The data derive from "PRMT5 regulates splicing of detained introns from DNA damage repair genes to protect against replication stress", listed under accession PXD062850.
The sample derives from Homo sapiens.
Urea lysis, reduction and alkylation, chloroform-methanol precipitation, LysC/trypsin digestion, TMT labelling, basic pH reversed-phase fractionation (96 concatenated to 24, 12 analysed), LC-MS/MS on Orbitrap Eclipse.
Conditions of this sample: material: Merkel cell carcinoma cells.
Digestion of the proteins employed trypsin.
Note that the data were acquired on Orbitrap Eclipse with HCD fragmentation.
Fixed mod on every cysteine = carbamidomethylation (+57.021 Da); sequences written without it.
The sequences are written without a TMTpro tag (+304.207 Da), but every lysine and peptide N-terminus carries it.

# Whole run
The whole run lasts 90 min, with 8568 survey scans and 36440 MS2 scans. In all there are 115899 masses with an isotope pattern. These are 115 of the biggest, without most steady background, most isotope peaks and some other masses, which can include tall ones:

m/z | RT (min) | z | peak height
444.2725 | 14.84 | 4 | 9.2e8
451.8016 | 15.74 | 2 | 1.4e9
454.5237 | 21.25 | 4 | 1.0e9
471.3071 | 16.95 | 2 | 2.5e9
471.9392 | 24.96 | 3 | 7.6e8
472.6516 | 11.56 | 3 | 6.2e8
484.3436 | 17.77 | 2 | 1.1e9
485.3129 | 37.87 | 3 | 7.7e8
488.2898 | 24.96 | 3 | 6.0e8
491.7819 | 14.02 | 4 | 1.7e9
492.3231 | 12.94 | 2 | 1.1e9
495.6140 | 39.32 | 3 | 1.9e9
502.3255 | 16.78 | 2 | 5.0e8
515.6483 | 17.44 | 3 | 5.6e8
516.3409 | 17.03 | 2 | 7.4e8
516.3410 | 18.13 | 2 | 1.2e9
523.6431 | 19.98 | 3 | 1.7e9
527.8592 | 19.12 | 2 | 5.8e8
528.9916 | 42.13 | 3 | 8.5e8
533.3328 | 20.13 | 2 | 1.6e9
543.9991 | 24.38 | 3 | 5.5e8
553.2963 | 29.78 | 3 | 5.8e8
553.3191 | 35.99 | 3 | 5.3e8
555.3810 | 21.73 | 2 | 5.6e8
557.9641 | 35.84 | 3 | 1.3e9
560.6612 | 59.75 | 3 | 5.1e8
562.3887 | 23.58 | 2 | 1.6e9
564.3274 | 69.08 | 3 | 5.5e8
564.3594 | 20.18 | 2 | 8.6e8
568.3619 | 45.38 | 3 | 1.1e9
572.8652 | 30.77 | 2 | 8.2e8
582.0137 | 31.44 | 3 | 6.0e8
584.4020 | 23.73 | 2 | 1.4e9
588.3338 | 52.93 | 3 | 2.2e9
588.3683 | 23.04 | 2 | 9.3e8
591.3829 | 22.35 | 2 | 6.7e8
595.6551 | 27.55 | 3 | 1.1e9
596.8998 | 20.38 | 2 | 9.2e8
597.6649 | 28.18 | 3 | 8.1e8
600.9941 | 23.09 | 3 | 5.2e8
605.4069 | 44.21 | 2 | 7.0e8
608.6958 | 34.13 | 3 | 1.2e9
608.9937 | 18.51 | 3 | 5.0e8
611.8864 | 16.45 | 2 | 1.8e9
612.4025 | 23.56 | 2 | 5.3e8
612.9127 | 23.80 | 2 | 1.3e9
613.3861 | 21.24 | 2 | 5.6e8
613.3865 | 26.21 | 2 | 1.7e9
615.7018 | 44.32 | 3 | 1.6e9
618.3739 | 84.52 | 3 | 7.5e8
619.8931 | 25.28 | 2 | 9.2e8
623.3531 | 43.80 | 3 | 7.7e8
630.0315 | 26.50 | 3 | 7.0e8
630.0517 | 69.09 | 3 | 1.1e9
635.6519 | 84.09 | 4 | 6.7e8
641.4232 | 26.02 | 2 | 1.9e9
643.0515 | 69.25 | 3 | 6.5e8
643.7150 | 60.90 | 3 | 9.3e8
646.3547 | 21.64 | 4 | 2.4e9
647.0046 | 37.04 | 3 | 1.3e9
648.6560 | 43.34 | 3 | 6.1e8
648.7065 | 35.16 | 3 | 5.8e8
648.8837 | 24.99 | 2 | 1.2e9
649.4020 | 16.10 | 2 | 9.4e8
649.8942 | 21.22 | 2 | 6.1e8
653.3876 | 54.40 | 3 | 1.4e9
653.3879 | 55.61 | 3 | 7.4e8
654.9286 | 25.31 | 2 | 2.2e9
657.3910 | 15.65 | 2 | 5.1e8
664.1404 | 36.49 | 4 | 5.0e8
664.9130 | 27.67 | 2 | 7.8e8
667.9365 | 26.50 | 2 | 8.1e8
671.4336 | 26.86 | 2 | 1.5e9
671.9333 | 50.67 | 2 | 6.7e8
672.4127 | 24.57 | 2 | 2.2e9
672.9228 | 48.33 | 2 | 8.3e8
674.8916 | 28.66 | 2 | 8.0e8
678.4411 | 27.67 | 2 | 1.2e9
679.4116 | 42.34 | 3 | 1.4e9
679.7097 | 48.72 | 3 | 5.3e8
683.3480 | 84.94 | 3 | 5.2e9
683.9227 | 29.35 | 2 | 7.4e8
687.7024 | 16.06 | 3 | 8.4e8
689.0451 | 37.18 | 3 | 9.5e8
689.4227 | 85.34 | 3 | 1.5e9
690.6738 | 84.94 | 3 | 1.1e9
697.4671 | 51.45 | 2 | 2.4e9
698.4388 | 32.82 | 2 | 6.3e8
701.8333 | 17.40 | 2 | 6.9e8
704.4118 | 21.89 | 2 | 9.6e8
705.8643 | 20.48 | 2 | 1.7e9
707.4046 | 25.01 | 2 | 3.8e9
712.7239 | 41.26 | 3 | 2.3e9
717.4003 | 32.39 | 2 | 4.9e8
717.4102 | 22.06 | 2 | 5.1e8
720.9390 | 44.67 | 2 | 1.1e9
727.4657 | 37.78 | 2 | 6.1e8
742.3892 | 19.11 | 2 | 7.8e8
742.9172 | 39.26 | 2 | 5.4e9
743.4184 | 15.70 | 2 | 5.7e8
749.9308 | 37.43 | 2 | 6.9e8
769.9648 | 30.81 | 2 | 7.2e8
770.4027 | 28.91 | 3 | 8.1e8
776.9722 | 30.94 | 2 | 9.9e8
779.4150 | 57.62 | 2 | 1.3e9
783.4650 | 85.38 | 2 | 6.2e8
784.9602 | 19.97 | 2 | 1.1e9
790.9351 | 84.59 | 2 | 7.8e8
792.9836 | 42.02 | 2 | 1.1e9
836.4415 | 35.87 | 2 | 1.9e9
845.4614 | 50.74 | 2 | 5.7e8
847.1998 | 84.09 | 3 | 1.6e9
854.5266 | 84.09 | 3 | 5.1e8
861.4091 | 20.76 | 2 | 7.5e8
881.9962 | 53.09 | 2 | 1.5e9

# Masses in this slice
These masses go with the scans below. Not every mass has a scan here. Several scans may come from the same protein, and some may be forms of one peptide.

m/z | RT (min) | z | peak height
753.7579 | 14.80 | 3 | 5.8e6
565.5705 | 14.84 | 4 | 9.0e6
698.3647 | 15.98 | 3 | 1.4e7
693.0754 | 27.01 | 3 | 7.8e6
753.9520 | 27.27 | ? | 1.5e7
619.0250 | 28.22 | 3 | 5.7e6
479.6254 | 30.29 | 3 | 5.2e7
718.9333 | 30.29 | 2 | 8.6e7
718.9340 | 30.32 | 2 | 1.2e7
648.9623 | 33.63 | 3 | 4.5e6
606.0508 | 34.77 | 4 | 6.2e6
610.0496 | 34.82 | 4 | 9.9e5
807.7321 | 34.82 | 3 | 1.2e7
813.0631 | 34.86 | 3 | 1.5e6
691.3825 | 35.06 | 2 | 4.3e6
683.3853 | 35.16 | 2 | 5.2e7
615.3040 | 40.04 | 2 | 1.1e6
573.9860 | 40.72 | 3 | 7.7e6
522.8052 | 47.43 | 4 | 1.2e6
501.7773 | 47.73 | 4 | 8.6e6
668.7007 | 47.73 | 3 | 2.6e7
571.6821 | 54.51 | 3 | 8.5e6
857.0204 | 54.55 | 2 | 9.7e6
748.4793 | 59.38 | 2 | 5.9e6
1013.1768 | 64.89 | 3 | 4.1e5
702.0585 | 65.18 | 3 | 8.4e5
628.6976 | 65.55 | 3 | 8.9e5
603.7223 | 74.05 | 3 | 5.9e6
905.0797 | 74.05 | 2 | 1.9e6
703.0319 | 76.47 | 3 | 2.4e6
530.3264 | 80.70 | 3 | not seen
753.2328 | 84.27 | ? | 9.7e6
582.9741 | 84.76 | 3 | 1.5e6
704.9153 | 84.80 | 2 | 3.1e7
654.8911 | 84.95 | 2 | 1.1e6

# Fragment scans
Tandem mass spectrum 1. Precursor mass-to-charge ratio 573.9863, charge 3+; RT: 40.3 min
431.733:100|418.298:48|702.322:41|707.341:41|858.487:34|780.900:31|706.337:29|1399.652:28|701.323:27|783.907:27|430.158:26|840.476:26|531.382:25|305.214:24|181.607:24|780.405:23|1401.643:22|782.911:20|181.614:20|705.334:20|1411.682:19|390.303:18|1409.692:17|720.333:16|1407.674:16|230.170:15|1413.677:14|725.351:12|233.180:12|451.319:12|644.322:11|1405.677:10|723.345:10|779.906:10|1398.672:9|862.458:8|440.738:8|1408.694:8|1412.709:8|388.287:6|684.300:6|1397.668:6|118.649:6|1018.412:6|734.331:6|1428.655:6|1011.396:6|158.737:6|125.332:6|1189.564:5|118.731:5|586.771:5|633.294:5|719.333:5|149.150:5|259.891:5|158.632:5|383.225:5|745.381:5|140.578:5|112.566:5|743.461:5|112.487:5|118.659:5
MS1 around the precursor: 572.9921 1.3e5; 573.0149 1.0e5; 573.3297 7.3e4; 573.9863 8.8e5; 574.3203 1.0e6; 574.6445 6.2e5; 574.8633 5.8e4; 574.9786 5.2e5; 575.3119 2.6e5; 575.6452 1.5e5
What it could be: {"LLPDDPYEK, carrying a sodium ion in place of a proton (+21.982 Da) at an undetermined site": "fairly confident, 90%"}
Annotation: 451.319 y1; 862.458 y4; 431.733 y4^2; 1189.564 y7; 418.298 b1; 531.382 b2; 743.461 b4; 858.487 b5; 586.771 y7-17^2; 840.476 b5-18; 390.303 a1; 305.214 tag ion

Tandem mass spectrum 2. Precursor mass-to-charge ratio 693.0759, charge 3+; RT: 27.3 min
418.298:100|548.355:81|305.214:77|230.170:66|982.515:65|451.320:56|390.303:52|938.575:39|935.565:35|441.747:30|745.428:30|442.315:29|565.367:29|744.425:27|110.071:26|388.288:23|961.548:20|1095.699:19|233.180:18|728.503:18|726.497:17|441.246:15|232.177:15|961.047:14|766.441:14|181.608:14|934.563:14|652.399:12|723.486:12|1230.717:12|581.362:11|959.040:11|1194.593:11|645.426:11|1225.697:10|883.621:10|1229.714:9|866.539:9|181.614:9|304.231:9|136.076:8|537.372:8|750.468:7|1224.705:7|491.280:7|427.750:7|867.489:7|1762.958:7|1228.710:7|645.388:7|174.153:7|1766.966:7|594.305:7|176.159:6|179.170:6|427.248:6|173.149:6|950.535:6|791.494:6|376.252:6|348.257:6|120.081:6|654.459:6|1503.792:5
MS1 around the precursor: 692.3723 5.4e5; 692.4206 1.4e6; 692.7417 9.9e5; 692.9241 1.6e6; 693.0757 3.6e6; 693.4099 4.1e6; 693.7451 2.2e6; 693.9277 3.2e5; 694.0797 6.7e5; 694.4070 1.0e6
What it could be: {"IFSNTDPDKK": "confident, 99%"}
Annotation: 451.320 y1; 883.621 y2; 442.315 y2^2; 1095.699 y4; 548.355 y4^2; 418.298 b1; 565.367 b2; 652.399 b3; 766.441 b4; 867.489 b5; 982.515 b6; 1194.593 b8; 390.303 a1; 537.372 a2; 645.388 PDK internal; 120.081 imm. F; 305.214 tag ion

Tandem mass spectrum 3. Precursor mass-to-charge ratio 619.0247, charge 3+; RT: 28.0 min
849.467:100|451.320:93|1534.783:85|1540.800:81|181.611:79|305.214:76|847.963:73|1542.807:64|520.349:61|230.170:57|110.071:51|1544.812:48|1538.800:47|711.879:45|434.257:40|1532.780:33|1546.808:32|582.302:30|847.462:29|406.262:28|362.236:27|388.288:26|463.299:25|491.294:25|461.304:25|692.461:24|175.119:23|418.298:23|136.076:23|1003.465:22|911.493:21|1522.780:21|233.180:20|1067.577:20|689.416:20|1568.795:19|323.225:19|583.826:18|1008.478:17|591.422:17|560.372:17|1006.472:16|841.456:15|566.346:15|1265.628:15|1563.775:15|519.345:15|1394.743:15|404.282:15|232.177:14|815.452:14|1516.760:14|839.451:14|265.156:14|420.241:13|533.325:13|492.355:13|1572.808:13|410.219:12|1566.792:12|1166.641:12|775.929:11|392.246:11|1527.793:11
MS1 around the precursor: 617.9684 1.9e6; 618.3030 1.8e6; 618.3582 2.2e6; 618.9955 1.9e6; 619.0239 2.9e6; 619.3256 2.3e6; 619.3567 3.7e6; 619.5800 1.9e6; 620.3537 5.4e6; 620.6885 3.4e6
What it could be: {"GVVEVTHDLQK with a sodium ion in place of a proton (+21.982 Da); the site is not settled": "fairly confident, 90%"}
Annotation: 451.320 y1; 692.461 y3; 1067.577 y6; 1166.641 y7; 583.826 y7^2; 1394.743 y9; 362.236 b1; 461.304 b2; 560.372 b3; 689.416 b4; 582.302 b8^2; 110.071 imm. H; 305.214 tag ion

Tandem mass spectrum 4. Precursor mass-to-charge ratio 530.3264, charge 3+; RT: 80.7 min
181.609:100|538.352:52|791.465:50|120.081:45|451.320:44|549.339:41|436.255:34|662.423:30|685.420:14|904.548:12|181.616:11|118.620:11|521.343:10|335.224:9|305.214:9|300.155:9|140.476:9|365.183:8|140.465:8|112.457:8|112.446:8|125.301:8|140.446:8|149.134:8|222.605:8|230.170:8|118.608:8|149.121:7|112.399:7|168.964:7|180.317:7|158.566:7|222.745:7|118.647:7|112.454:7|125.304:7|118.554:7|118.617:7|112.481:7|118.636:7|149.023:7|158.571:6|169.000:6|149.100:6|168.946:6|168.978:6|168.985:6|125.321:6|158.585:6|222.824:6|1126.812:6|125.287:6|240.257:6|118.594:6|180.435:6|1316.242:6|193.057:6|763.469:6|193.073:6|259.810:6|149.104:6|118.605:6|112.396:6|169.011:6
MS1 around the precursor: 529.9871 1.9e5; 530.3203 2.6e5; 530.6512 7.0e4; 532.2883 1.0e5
What it could be: {"MILELFSK": "confident, 99%"}
Annotation: 451.320 y1; 538.352 y2; 685.420 y3; 436.255 b1; 549.339 b2; 662.423 b3; 791.465 b4; 904.548 b5; 521.343 a2; 763.469 a4; 120.081 imm. F; 305.214 tag ion

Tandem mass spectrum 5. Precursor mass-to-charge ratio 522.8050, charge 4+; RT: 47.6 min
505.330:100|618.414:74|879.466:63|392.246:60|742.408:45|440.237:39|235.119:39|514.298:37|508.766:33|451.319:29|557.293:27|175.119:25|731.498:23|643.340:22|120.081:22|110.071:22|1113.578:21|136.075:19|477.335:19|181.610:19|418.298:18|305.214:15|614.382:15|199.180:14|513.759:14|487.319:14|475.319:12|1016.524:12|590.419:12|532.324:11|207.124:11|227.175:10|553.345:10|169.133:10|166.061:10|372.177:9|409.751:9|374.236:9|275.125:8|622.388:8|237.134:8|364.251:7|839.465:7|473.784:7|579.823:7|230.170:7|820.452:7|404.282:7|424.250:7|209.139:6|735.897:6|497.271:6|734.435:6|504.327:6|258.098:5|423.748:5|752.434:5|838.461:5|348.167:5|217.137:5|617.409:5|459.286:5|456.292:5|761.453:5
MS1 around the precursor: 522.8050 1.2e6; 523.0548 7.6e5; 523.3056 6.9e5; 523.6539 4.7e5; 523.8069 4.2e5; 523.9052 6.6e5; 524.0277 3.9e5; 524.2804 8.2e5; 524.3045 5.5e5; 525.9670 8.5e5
What it could be: {"SLIILMPHHVEPLER": "confident, 99%"}
Annotation: 175.119 y1; 514.298 y4; 643.340 y5; 742.408 y6; 879.466 y7; 440.237 y7^2; 1016.524 y8; 508.766 y8^2; 1113.578 y9; 557.293 y9^2; 735.897 y12^2; 392.246 b1; 505.330 b2; 618.414 b3; 731.498 b4; 497.271 y4-17; 487.319 b2-18; 364.251 a1; 477.335 a2; 590.419 a3; 199.180 LI-28 internal; 207.124 PH-28 internal; 209.139 HV-28 internal; 227.175 LI internal; 235.119 PH internal; 237.134 HV internal; 275.125 HH internal; 372.177 PHH internal; 110.071 imm. H; 305.214 tag ion

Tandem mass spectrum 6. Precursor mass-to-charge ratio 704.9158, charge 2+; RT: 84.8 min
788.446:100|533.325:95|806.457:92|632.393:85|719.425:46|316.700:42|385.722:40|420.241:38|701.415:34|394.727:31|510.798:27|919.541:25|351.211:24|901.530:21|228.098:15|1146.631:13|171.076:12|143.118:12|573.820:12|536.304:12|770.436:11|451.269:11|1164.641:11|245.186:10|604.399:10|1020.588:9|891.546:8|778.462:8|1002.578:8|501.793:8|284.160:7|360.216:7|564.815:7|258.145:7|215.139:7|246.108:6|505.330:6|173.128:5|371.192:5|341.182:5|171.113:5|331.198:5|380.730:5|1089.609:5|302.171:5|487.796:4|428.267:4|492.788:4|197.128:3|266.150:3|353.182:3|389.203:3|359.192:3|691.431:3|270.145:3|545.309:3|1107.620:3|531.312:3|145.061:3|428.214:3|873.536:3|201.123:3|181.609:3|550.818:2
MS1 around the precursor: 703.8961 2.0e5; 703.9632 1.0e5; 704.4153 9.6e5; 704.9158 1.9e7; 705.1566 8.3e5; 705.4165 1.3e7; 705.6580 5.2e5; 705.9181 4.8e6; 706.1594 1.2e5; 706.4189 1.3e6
What it could be: {"DLVSSLTSGLL": "confident, 99%"}
Annotation: 245.186 y2; 420.241 b1; 533.325 b2; 632.393 b3; 719.425 b4; 806.457 b5; 919.541 b6; 1020.588 b7; 1107.620 b8; 1164.641 b9; 701.415 b4-18; 788.446 b5-18; 901.530 b6-18; 1002.578 b7-18; 1089.609 b8-18; 1146.631 b9-18; 505.330 a2; 604.399 a3; 691.431 a4; 778.462 a5; 891.546 a6; 143.118 GL-28 internal; 145.061 SG internal; 171.113 GL internal; 173.128 SL-28 internal; 197.128 LT-18 internal; 201.123 SL internal; 215.139 LT internal; 228.098 TSG-18 internal; 246.108 TSG internal; 258.145 SGL internal; 284.160 SLT-18 internal; 302.171 SLT internal; 359.192 LTSG internal; 389.203 SSLT internal

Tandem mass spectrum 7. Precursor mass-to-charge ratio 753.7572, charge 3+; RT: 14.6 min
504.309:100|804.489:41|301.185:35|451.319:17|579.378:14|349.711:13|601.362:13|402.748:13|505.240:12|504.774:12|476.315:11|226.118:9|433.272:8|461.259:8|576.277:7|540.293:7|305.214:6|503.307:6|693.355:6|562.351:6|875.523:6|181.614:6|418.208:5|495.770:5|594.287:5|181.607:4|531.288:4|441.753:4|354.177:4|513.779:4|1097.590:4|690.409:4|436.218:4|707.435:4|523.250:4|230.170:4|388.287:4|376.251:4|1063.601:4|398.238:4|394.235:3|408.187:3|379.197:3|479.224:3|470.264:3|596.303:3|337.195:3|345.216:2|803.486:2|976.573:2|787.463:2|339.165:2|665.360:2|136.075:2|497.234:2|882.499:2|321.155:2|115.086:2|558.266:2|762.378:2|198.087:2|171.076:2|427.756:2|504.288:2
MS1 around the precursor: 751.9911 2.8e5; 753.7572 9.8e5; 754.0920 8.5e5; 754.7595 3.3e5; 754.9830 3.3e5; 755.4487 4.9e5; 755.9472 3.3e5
What it could be: {"AGAPPPSGSAVSTAPQQK": "confident, 99%"}
Annotation: 451.319 y1; 579.378 y2; 707.435 y3; 804.489 y4; 402.748 y4^2; 875.523 y5; 976.573 y6; 1063.601 y7; 376.251 b1; 433.272 b2; 504.309 b3; 601.362 b4; 882.499 b7; 1097.590 b10; 562.351 y2-17; 690.409 y3-17; 787.463 y4-17; 394.235 y4-17^2; 476.315 a3; 226.118 PQ internal; 339.165 PPSG internal; 354.177 PQQ internal; 379.197 PPPS internal; 436.218 PPPSG internal; 497.234 PPSGSA internal; 523.250 PPPSGS internal; 305.214 tag ion

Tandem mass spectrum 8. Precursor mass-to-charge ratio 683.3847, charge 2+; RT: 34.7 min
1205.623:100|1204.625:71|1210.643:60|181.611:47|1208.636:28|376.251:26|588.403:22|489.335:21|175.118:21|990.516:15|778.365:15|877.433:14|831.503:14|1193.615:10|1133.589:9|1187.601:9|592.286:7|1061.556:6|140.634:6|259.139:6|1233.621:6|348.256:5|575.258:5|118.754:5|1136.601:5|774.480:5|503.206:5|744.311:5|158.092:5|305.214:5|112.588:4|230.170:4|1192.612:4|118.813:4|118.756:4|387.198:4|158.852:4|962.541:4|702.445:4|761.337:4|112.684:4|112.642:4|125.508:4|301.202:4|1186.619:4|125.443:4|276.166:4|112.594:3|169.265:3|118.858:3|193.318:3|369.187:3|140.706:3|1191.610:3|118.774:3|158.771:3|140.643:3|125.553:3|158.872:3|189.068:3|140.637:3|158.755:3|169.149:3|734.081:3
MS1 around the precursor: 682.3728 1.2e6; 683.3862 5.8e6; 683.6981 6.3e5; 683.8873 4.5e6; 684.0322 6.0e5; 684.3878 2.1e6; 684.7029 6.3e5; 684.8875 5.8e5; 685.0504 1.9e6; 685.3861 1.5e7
What it could be: {"AIVWGMQTR": "confident, 99%"}
Annotation: 175.118 y1; 276.166 y2; 592.286 y5; 778.365 y6; 877.433 y7; 990.516 y8; 376.251 b1; 489.335 b2; 588.403 b3; 774.480 b4; 831.503 b5; 962.541 b6; 158.092 y1-17; 259.139 y2-17; 387.198 y3-17; 575.258 y5-17; 761.337 y6-17; 348.256 a1; 503.206 WGMQ internal; 305.214 tag ion

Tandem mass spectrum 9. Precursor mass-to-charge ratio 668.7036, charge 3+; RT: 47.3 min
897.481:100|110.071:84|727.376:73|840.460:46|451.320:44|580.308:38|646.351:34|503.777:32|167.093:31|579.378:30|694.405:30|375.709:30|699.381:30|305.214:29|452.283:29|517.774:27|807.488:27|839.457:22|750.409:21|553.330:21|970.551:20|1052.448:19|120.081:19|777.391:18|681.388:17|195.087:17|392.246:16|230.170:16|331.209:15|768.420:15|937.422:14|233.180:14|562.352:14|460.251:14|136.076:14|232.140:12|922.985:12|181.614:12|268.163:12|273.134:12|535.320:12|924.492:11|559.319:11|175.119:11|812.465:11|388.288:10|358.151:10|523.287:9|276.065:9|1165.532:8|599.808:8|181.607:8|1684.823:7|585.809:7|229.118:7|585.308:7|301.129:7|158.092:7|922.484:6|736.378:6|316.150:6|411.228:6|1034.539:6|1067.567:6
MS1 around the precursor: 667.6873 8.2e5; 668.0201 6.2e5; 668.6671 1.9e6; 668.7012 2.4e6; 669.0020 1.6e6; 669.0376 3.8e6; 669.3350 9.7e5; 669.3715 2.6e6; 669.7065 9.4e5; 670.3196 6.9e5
What it could be: {"SMGFIGHYLDQK": "confident, 99%"}
Annotation: 451.320 y1; 579.378 y2; 694.405 y3; 807.488 y4; 970.551 y5; 392.246 b1; 523.287 b2; 580.308 b3; 727.376 b4; 840.460 b5; 897.481 b6; 1034.539 b7; 517.774 b7^2; 777.391 b11^2; 562.352 y2-17; 699.381 a4; 812.465 a5; 167.093 GH-28 internal; 195.087 GH internal; 229.118 LD internal; 273.134 HY-28 internal; 301.129 HY internal; 358.151 GHY internal; 110.071 imm. H; 120.081 imm. F; 136.076 imm. Y; 305.214 tag ion

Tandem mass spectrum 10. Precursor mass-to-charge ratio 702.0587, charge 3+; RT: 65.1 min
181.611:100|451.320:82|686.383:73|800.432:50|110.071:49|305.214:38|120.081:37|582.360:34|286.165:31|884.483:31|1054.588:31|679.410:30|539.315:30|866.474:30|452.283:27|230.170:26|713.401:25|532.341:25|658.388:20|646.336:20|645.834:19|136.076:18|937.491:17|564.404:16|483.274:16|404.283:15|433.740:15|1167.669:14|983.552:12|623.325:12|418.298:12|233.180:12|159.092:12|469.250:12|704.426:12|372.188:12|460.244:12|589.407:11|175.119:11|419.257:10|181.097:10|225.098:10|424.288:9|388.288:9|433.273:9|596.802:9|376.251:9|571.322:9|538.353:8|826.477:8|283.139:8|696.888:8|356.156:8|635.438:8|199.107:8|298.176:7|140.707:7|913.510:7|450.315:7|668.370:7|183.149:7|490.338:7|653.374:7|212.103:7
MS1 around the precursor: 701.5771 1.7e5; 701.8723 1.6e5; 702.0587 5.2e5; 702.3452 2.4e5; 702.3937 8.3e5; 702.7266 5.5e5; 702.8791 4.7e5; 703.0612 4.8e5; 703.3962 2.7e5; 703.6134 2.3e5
What it could be: {"FSFPTVALHSMMK": "confident, 99%"}
Annotation: 451.320 y1; 582.360 y2; 713.401 y3; 800.432 y4; 937.491 y5; 469.250 y5^2; 452.283 b1; 539.315 b2; 686.383 b3; 884.483 b5; 983.552 b6; 1054.588 b7; 1167.669 b8; 460.244 y5-18^2; 668.370 b3-18; 866.474 b5-18; 424.288 a1; 658.388 a3; 181.097 PT-18 internal; 199.107 PT internal; 225.098 HS internal; 298.176 PTV internal; 110.071 imm. H; 120.081 imm. F; 305.214 tag ion

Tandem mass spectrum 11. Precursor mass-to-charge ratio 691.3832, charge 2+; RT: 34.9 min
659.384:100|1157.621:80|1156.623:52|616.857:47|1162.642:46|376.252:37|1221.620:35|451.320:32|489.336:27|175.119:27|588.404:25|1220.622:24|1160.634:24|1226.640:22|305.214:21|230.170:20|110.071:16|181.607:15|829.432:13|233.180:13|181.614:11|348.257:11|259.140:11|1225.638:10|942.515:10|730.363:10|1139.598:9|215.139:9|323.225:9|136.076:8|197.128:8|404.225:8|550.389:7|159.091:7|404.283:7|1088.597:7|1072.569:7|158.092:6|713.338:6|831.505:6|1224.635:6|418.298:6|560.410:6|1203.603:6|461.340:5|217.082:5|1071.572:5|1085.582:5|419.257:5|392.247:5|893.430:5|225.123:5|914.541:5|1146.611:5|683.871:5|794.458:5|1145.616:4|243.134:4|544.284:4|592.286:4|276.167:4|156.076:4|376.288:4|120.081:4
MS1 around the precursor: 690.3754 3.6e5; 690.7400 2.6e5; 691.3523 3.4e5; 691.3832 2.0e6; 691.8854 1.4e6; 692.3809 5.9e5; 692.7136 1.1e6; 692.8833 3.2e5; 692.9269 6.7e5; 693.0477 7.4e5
Compared with scan 8, the neutral mass is about 16.00 Da heavier. Shared peaks include scan 8's b1, b2, b3, b5, y1 and y2. Shifted by that mass: that scan's y7 to 893.430.
What it could be: {"AIVWGM[Oxidation]QTR": "confident, 99%"}
Annotation: 175.119 y1; 276.167 y2; 404.225 y3; 893.430 y7; 376.252 b1; 489.336 b2; 588.404 b3; 831.505 b5; 158.092 y1-17; 259.140 y2-17; 544.284 y5-64; 730.363 y6-64; 829.432 y7-64; 942.515 y8-64; 914.541 b6-64; 1088.597 b7-18; 348.257 a1; 461.340 a2; 560.410 a3; 659.384 precursor-64^2; 159.091 imm. W; 305.214 tag ion

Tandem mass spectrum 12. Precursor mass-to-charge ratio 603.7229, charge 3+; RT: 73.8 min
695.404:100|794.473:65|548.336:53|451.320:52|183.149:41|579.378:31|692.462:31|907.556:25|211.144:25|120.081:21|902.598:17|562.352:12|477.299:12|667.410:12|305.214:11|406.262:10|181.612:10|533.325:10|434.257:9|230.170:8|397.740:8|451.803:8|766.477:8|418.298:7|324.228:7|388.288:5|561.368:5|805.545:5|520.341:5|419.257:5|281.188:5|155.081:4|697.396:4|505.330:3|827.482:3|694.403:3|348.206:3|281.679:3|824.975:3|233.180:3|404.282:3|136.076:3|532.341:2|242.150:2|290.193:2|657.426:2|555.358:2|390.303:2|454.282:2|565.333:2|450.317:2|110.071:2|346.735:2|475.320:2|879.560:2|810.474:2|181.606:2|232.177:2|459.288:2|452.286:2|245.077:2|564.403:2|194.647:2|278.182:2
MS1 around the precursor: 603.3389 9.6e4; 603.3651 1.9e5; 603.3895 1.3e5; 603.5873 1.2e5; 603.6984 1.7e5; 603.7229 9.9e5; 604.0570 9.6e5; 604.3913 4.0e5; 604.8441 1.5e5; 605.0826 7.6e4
What it could be: {"TAAFVLPILQK": "confident, 99%"}
Annotation: 451.320 y1; 579.378 y2; 290.193 y2^2; 692.462 y3; 346.735 y3^2; 805.545 y4; 902.598 y5; 451.803 y5^2; 406.262 b1; 477.299 b2; 548.336 b3; 695.404 b4; 794.473 b5; 907.556 b6; 561.368 y2-18; 562.352 y2-17; 281.679 y2-17^2; 459.288 b2-18; 520.341 a3; 667.410 a4; 766.477 a5; 879.560 a6; 183.149 LP-28 internal; 211.144 LP internal; 242.150 LQ internal; 324.228 LPI internal; 452.286 PILQ internal; 120.081 imm. F; 305.214 tag ion

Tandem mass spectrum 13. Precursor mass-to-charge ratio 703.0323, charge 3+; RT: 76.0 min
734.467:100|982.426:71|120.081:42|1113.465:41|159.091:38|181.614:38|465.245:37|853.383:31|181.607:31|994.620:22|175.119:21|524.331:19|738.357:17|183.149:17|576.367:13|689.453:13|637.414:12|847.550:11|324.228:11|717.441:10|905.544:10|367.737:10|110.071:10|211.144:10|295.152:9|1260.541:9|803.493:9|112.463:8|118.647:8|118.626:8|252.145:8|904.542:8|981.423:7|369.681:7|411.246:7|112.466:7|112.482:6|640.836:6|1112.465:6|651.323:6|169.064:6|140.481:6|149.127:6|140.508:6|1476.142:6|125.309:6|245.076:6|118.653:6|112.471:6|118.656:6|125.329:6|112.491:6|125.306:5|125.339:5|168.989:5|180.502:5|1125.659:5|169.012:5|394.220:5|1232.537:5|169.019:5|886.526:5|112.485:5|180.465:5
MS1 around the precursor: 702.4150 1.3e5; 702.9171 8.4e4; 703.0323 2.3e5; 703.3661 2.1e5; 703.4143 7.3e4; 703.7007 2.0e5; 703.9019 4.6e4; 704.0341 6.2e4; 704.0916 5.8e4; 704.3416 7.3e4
What it could be: {"CWSDEMFLPLLVHR": "confident, 99%"}
Annotation: 175.119 y1; 411.246 y3; 524.331 y4; 637.414 y5; 734.467 y6; 367.737 y6^2; 847.550 y7; 994.620 y8; 1125.659 y9; 465.245 b1; 651.323 b2; 738.357 b3; 853.383 b4; 982.426 b5; 1113.465 b6; 1260.541 b7; 295.152 y2-17; 394.220 y3-17; 717.441 y6-17; 1232.537 a7; 183.149 LP-28 internal; 211.144 LP internal; 245.076 DE internal; 324.228 LPL internal; 110.071 imm. H; 120.081 imm. F; 159.091 imm. W

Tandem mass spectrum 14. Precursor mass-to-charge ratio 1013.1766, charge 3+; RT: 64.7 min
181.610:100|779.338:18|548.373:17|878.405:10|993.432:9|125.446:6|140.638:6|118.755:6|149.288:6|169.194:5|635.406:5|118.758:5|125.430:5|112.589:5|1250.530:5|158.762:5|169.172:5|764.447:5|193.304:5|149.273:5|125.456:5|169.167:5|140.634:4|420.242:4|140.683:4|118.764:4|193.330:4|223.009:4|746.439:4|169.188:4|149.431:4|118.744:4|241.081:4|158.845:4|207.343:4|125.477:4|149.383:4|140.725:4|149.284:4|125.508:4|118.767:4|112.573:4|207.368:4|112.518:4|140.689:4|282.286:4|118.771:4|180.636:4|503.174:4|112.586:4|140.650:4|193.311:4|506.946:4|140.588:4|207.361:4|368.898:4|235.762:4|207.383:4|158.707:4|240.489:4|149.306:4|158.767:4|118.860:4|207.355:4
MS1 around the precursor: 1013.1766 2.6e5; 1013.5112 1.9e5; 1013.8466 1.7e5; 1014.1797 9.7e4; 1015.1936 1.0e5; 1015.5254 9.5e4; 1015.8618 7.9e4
What it could be: {"DEDDVDQELANIDPTWIESPK": "fairly confident, 90%"}
Annotation: 548.373 y2; 635.406 y3; 764.447 y4; 420.242 b1; 779.338 b4; 878.405 b5; 993.432 b6; 1250.530 b8; 746.439 y4-18

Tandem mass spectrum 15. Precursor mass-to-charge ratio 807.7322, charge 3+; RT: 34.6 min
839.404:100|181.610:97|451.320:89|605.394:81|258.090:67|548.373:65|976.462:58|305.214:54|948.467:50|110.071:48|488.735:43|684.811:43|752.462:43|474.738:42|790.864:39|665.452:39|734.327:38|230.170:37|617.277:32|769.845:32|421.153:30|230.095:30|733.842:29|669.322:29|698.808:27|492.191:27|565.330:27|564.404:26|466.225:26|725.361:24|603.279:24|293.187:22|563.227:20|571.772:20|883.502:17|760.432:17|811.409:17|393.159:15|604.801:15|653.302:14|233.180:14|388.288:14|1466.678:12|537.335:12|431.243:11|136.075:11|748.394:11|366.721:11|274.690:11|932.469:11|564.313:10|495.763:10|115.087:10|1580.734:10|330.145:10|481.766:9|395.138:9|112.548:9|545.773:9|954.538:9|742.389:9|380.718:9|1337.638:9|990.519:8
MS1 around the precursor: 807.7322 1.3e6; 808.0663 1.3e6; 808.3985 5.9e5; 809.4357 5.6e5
What it could be: {"PYCNHPCYAAMFGPK": "confident, 99%"}
Annotation: 451.320 y1; 548.373 y2; 274.690 y2^2; 605.394 y3; 752.462 y4; 883.502 y5; 954.538 y6; 565.330 b2; 725.361 b3; 839.404 b4; 976.462 b5; 488.735 b5^2; 617.277 b7^2; 698.808 b8^2; 734.327 b9^2; 769.845 b10^2; 537.335 a2; 811.409 a4; 948.467 a5; 230.095 PC-28 internal; 258.090 PC internal; 395.138 CYA internal; 421.153 PCY internal; 492.191 PCYA internal; 563.227 PCYAA internal; 110.071 imm. H; 136.075 imm. Y; 305.214 tag ion

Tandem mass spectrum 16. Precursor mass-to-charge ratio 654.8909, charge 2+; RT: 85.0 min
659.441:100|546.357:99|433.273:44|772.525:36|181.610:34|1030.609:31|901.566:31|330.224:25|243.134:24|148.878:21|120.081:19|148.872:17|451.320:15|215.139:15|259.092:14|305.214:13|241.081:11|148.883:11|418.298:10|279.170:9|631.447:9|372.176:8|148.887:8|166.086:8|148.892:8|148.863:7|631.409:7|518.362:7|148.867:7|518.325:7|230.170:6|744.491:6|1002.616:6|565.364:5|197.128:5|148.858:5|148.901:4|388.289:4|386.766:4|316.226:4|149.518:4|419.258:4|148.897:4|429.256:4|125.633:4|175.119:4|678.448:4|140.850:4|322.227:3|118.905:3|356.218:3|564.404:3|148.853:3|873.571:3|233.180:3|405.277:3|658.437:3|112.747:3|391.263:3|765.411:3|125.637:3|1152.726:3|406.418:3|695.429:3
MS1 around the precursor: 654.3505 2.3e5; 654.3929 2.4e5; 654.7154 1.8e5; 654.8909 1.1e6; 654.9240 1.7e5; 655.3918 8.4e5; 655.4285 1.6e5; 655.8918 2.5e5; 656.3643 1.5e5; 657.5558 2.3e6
What it could be: {"QLILEEIF": "confident, 99%"}
Annotation: 166.086 y1; 279.170 y2; 433.273 b1; 546.357 b2; 659.441 b3; 772.525 b4; 901.566 b5; 1030.609 b6; 405.277 a1; 518.362 a2; 631.447 a3; 873.571 a5; 1002.616 a6; 215.139 LE-28 internal; 241.081 EE-18 internal; 243.134 LE internal; 259.092 EE internal; 356.218 ILE internal; 372.176 LEE internal; 120.081 imm. F; 305.214 tag ion

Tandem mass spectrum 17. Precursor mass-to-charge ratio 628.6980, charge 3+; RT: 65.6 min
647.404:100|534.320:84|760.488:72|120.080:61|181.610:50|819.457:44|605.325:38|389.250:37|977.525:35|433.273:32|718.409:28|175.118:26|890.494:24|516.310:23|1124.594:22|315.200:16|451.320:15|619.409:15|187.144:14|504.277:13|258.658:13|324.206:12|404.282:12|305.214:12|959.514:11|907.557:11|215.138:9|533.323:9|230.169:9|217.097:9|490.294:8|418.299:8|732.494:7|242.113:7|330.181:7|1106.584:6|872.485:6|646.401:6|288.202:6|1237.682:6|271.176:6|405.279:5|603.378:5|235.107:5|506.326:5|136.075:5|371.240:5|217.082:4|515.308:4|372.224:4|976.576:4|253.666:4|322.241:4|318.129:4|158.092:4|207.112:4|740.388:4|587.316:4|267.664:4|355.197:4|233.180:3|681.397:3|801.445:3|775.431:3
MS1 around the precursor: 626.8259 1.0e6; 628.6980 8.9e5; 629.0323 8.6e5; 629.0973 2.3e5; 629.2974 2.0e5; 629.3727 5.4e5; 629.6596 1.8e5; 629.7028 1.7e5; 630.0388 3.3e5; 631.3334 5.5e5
What it could be: {"QTLLFSATLTDTLR": "confident, 99%"}
Annotation: 175.118 y1; 288.202 y2; 389.250 y3; 504.277 y4; 605.325 y5; 718.409 y6; 819.457 y7; 890.494 y8; 977.525 y9; 1124.594 y10; 1237.682 y11; 433.273 b1; 534.320 b2; 647.404 b3; 760.488 b4; 907.557 b5; 158.092 y1-17; 271.176 y2-17; 371.240 y3-18; 372.224 y3-17; 587.316 y5-18; 801.445 y7-18; 872.485 y8-18; 959.514 y9-18; 1106.584 y10-18; 516.310 b2-18; 976.576 b6-18; 405.279 a1; 506.326 a2; 619.409 a3; 732.494 a4; 187.144 TL-28 internal; 207.112 FS-28 internal; 215.138 TL internal; 217.082 TD internal; 217.097 FS-18 internal; 235.107 FS internal; 318.129 TDT internal; 120.080 imm. F; 305.214 tag ion

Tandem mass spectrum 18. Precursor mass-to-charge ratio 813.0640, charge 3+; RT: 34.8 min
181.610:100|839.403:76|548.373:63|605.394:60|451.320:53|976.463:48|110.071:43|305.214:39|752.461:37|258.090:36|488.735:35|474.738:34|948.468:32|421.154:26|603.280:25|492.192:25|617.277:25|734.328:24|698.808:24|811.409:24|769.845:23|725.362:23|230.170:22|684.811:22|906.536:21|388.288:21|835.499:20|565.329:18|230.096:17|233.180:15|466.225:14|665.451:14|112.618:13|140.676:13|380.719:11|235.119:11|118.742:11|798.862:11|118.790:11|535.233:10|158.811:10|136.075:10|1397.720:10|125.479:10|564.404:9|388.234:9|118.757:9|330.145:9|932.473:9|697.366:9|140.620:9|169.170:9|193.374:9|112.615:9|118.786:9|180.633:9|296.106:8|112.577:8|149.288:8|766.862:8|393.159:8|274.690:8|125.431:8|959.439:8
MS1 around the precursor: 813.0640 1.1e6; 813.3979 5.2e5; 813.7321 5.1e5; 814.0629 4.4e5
Compared with scan 15, this peptide measures about 16.00 Da heavier. Recurring here: that scan's b8^2, b9^2, b10^2, y1, y2, y2^2, y3 and y4.
What it could be: {"PYCNHPCYAAM[Oxidation]FGPK": "confident, 99%"}
Annotation: 451.320 y1; 548.373 y2; 274.690 y2^2; 605.394 y3; 752.461 y4; 565.329 b2; 725.362 b3; 839.403 b4; 976.463 b5; 488.735 b5^2; 617.277 b7^2; 698.808 b8^2; 734.328 b9^2; 769.845 b10^2; 835.499 y5-64; 906.536 y6-64; 1397.720 y10-64; 959.439 b5-17; 697.366 a3; 811.409 a4; 948.468 a5; 230.096 PC-28 internal; 235.119 HP internal; 258.090 PC internal; 421.154 PCY internal; 492.192 PCYA internal; 110.071 imm. H; 136.075 imm. Y; 305.214 tag ion

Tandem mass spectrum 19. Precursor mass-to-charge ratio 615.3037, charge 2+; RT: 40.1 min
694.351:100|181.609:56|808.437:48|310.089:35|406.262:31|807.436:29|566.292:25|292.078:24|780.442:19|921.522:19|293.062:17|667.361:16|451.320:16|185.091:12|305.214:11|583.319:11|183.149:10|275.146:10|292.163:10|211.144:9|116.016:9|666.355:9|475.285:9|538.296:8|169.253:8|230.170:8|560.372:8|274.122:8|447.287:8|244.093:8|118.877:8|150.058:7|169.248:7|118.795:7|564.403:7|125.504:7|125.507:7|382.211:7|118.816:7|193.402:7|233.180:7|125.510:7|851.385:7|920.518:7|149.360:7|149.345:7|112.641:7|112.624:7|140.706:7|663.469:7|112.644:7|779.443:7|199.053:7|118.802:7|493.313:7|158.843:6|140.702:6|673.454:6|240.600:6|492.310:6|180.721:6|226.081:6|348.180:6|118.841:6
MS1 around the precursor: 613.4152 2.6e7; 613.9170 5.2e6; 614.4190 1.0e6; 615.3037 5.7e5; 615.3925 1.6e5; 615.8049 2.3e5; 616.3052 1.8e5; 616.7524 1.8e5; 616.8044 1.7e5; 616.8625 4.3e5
What it could be: {"TCQILCM": "confident, 99%"}
Annotation: 150.058 y1; 310.089 y2; 406.262 b1; 566.292 b2; 694.351 b3; 807.436 b4; 920.518 b5; 292.078 y2-18; 538.296 a2; 666.355 a3; 779.443 a4; 305.214 tag ion

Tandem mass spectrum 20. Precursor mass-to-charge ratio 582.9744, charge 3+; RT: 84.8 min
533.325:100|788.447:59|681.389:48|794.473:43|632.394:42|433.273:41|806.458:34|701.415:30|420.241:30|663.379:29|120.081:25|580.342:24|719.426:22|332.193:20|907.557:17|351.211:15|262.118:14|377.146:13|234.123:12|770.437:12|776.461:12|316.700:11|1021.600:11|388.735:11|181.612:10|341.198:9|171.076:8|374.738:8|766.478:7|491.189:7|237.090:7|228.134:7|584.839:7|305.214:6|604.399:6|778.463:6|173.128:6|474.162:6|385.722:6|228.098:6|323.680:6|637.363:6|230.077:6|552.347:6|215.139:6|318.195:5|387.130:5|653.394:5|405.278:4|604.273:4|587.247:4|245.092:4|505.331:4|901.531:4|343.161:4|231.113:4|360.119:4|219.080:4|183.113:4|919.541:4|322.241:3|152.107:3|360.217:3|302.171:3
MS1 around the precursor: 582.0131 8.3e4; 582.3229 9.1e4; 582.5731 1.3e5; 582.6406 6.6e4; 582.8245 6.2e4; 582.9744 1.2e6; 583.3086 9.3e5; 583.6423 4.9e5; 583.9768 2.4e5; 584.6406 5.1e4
What it could be: {"QFTILNFNDLMS": "confident, 99%"}
Annotation: 237.090 y2; 433.273 b1; 580.342 b2; 681.389 b3; 794.473 b4; 907.557 b5; 1021.600 b6; 219.080 y2-18; 663.379 b3-18; 776.461 b4-18; 405.278 a1; 552.347 a2; 653.394 a3; 766.478 a4; 343.161 NDL internal; 377.146 FND internal; 491.189 NFND internal; 120.081 imm. F; 305.214 tag ion

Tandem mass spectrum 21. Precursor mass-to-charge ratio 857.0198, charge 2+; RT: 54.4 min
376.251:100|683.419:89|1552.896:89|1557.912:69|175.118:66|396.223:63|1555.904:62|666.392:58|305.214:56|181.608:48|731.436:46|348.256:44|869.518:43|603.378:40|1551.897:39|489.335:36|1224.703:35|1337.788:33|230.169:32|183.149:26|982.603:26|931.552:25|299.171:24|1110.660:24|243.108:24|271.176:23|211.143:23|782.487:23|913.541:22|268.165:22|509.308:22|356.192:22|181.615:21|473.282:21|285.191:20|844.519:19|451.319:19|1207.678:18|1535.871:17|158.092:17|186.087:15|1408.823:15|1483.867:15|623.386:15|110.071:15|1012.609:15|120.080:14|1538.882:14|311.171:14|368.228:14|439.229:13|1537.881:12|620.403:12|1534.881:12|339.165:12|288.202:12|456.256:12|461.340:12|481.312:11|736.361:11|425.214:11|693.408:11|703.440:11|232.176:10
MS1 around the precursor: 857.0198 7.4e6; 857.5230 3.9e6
What it could be: {"ALNQLSVPLGQLR": "confident, 99%"}
Annotation: 175.118 y1; 288.202 y2; 473.282 y4; 683.419 y6; 782.487 y7; 869.518 y8; 982.603 y9; 1110.660 y10; 1224.703 y11; 1337.788 y12; 376.251 b1; 489.335 b2; 603.378 b3; 731.436 b4; 844.519 b5; 931.552 b6; 158.092 y1-17; 271.176 y2-17; 456.256 y4-17; 666.392 y6-17; 1207.678 y11-17; 913.541 b6-18; 1012.609 b7-18; 348.256 a1; 461.340 a2; 703.440 a4; 183.149 PL-28 internal; 186.087 GQ internal; 211.143 PL internal; 243.108 NQ internal; 268.165 PLG internal; 299.171 LGQ internal; 356.192 LNQ internal; 396.223 PLGQ internal; 509.308 PLGQL internal; 305.214 tag ion

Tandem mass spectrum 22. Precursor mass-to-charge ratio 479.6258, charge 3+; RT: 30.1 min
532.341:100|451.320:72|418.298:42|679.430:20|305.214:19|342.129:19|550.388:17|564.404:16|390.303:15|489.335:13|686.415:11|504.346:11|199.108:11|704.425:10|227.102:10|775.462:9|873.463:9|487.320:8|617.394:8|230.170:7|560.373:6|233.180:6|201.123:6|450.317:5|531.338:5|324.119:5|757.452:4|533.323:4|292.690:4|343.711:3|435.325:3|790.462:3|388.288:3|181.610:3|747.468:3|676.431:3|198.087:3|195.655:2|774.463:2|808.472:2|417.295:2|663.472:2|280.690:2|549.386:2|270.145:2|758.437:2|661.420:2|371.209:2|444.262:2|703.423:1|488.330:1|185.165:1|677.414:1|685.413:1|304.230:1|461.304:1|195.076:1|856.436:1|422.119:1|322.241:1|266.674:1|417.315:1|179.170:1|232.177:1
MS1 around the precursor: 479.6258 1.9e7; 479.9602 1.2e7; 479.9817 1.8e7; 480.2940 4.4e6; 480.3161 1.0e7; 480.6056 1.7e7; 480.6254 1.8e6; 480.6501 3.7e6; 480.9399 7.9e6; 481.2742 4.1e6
What it could be: {"LNPEDIK": "confident, 99%"}
Annotation: 451.320 y1; 564.404 y2; 679.430 y3; 808.472 y4; 418.298 b1; 532.341 b2; 758.437 b4; 873.463 b5; 661.420 y3-18; 790.462 y4-18; 444.262 y5-18^2; 856.436 b5-17; 390.303 a1; 504.346 a2; 199.108 PE-28 internal; 227.102 PE internal; 324.119 PED-18 internal; 342.129 PED internal; 305.214 tag ion

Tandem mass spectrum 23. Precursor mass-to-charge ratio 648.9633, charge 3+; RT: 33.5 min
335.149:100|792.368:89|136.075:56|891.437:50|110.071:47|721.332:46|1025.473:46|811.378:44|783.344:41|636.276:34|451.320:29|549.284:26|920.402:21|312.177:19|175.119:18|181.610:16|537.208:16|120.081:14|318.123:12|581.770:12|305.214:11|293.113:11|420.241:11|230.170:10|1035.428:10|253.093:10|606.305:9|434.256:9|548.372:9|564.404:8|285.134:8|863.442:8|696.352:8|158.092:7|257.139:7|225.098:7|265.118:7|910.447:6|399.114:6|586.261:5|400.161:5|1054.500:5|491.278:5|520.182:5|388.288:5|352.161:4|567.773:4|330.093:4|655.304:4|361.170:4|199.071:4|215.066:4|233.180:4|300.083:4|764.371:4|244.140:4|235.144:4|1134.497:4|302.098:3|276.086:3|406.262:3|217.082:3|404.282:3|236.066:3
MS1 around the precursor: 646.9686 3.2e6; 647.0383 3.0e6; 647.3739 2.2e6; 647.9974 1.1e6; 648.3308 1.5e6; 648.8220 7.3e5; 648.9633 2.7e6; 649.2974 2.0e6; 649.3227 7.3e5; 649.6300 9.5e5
What it could be: {"EDFDVDHFVSDCR": "confident, 99%"}
Annotation: 175.119 y1; 335.149 y2; 537.208 y4; 636.276 y5; 783.344 y6; 920.402 y7; 1035.428 y8; 1134.497 y9; 434.256 b1; 549.284 b2; 696.352 b3; 811.378 b4; 910.447 b5; 1025.473 b6; 581.770 b7^2; 655.304 b8^2; 158.092 y1-17; 318.123 y2-17; 217.082 y3-17^2; 520.182 y4-17; 406.262 a1; 225.098 DH-28 internal; 253.093 DH internal; 257.139 HF-28 internal; 285.134 HF internal; 352.161 VDH internal; 400.161 DHF internal; 110.071 imm. H; 120.081 imm. F; 305.214 tag ion

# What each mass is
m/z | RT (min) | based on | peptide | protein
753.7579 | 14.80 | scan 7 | AGAPPPSGSAVSTAPQQK | SRPK2
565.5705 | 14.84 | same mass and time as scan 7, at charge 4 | AGAPPPSGSAVSTAPQQK | SRPK2
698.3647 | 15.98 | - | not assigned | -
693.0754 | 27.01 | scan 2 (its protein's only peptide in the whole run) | IFSNTDPDKK | LACTB2 (rests on one peptide)
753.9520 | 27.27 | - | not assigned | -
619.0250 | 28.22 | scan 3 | GVVEVTHDLQK and a sodium ion in place of a proton (+21.982 Da), position not fixed by the fragments | SERPINH1
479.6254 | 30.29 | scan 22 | LNPEDIK | ACLY
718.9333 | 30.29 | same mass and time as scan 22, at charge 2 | LNPEDIK | ACLY
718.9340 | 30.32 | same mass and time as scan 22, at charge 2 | LNPEDIK | ACLY
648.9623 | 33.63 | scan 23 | EDFDVDHFVSDCR | COG2
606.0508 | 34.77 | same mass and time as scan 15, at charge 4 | PYCNHPCYAAMFGPK | CRIP1
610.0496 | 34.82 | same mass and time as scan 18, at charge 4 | PYCNHPCYAAM[Oxidation]FGPK | CRIP1
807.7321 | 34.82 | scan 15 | PYCNHPCYAAMFGPK | CRIP1
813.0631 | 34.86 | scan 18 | PYCNHPCYAAM[Oxidation]FGPK | CRIP1
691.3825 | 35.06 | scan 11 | AIVWGM[Oxidation]QTR | ACLY
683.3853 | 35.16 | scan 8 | AIVWGMQTR | ACLY
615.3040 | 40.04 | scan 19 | TCQILCM | DDX49
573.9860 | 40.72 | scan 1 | LLPDDPYEK + a sodium ion in place of a proton (+21.982 Da) (site open) | GSTO1
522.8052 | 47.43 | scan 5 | SLIILMPHHVEPLER | SERPINH1
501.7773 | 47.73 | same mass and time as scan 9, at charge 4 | SMGFIGHYLDQK | ACLY
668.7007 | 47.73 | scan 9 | SMGFIGHYLDQK | ACLY
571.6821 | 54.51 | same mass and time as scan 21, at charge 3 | ALNQLSVPLGQLR | COG2
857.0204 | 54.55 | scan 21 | ALNQLSVPLGQLR | COG2
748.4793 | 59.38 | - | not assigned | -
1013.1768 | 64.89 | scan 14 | DEDDVDQELANIDPTWIESPK | SRPK2
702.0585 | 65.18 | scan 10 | FSFPTVALHSMMK | DDX49
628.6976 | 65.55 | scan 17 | QTLLFSATLTDTLR | DDX49
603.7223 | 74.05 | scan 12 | TAAFVLPILQK | DDX49
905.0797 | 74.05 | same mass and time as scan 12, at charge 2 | TAAFVLPILQK | DDX49
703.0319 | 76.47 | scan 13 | CWSDEMFLPLLVHR | COG2
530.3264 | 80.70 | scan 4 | MILELFSK | GSTO1
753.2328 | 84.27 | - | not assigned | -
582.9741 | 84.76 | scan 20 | QFTILNFNDLMS | AASDHPPT
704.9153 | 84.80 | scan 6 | DLVSSLTSGLL | ACLY
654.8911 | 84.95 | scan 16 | QLILEEIF | NIPBL

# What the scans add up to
- Scans 1 and 4: 2 peptides of Glutathione S-transferase omega-1 (GSTO1, P78417). These scans cover residues 102-110 and 115-122 of its 241 residues.
- Scans 3 and 5: 2 peptides of Serpin H1 (SERPINH1, P50454). These scans cover residues 266-280 and 309-319 of its 418 residues.
- Scans 6, 8, 9, 11 and 22: 4 peptides of ATP-citrate synthase (ACLY, P53396). These scans cover residues 160-166, 499-507, 919-929 and 1066-1077 of its 1101 residues.
- Scans 7 and 14: 2 peptides of SRSF protein kinase 2 (SRPK2, P78362). These scans cover residues 242-259 and 362-382 of its 688 residues.
- Scans 10, 12, 17 and 19: 4 peptides of Probable ATP-dependent RNA helicase DDX49 (DDX49, Q9Y6V7). These scans cover residues 53-63, 181-194, 260-266 and 271-283 of its 483 residues.
- Scans 13, 21 and 23: 3 peptides of Conserved oligomeric Golgi complex subunit 2 (COG2, Q14746). These scans cover residues 25-37, 84-96 and 429-442 of its 738 residues.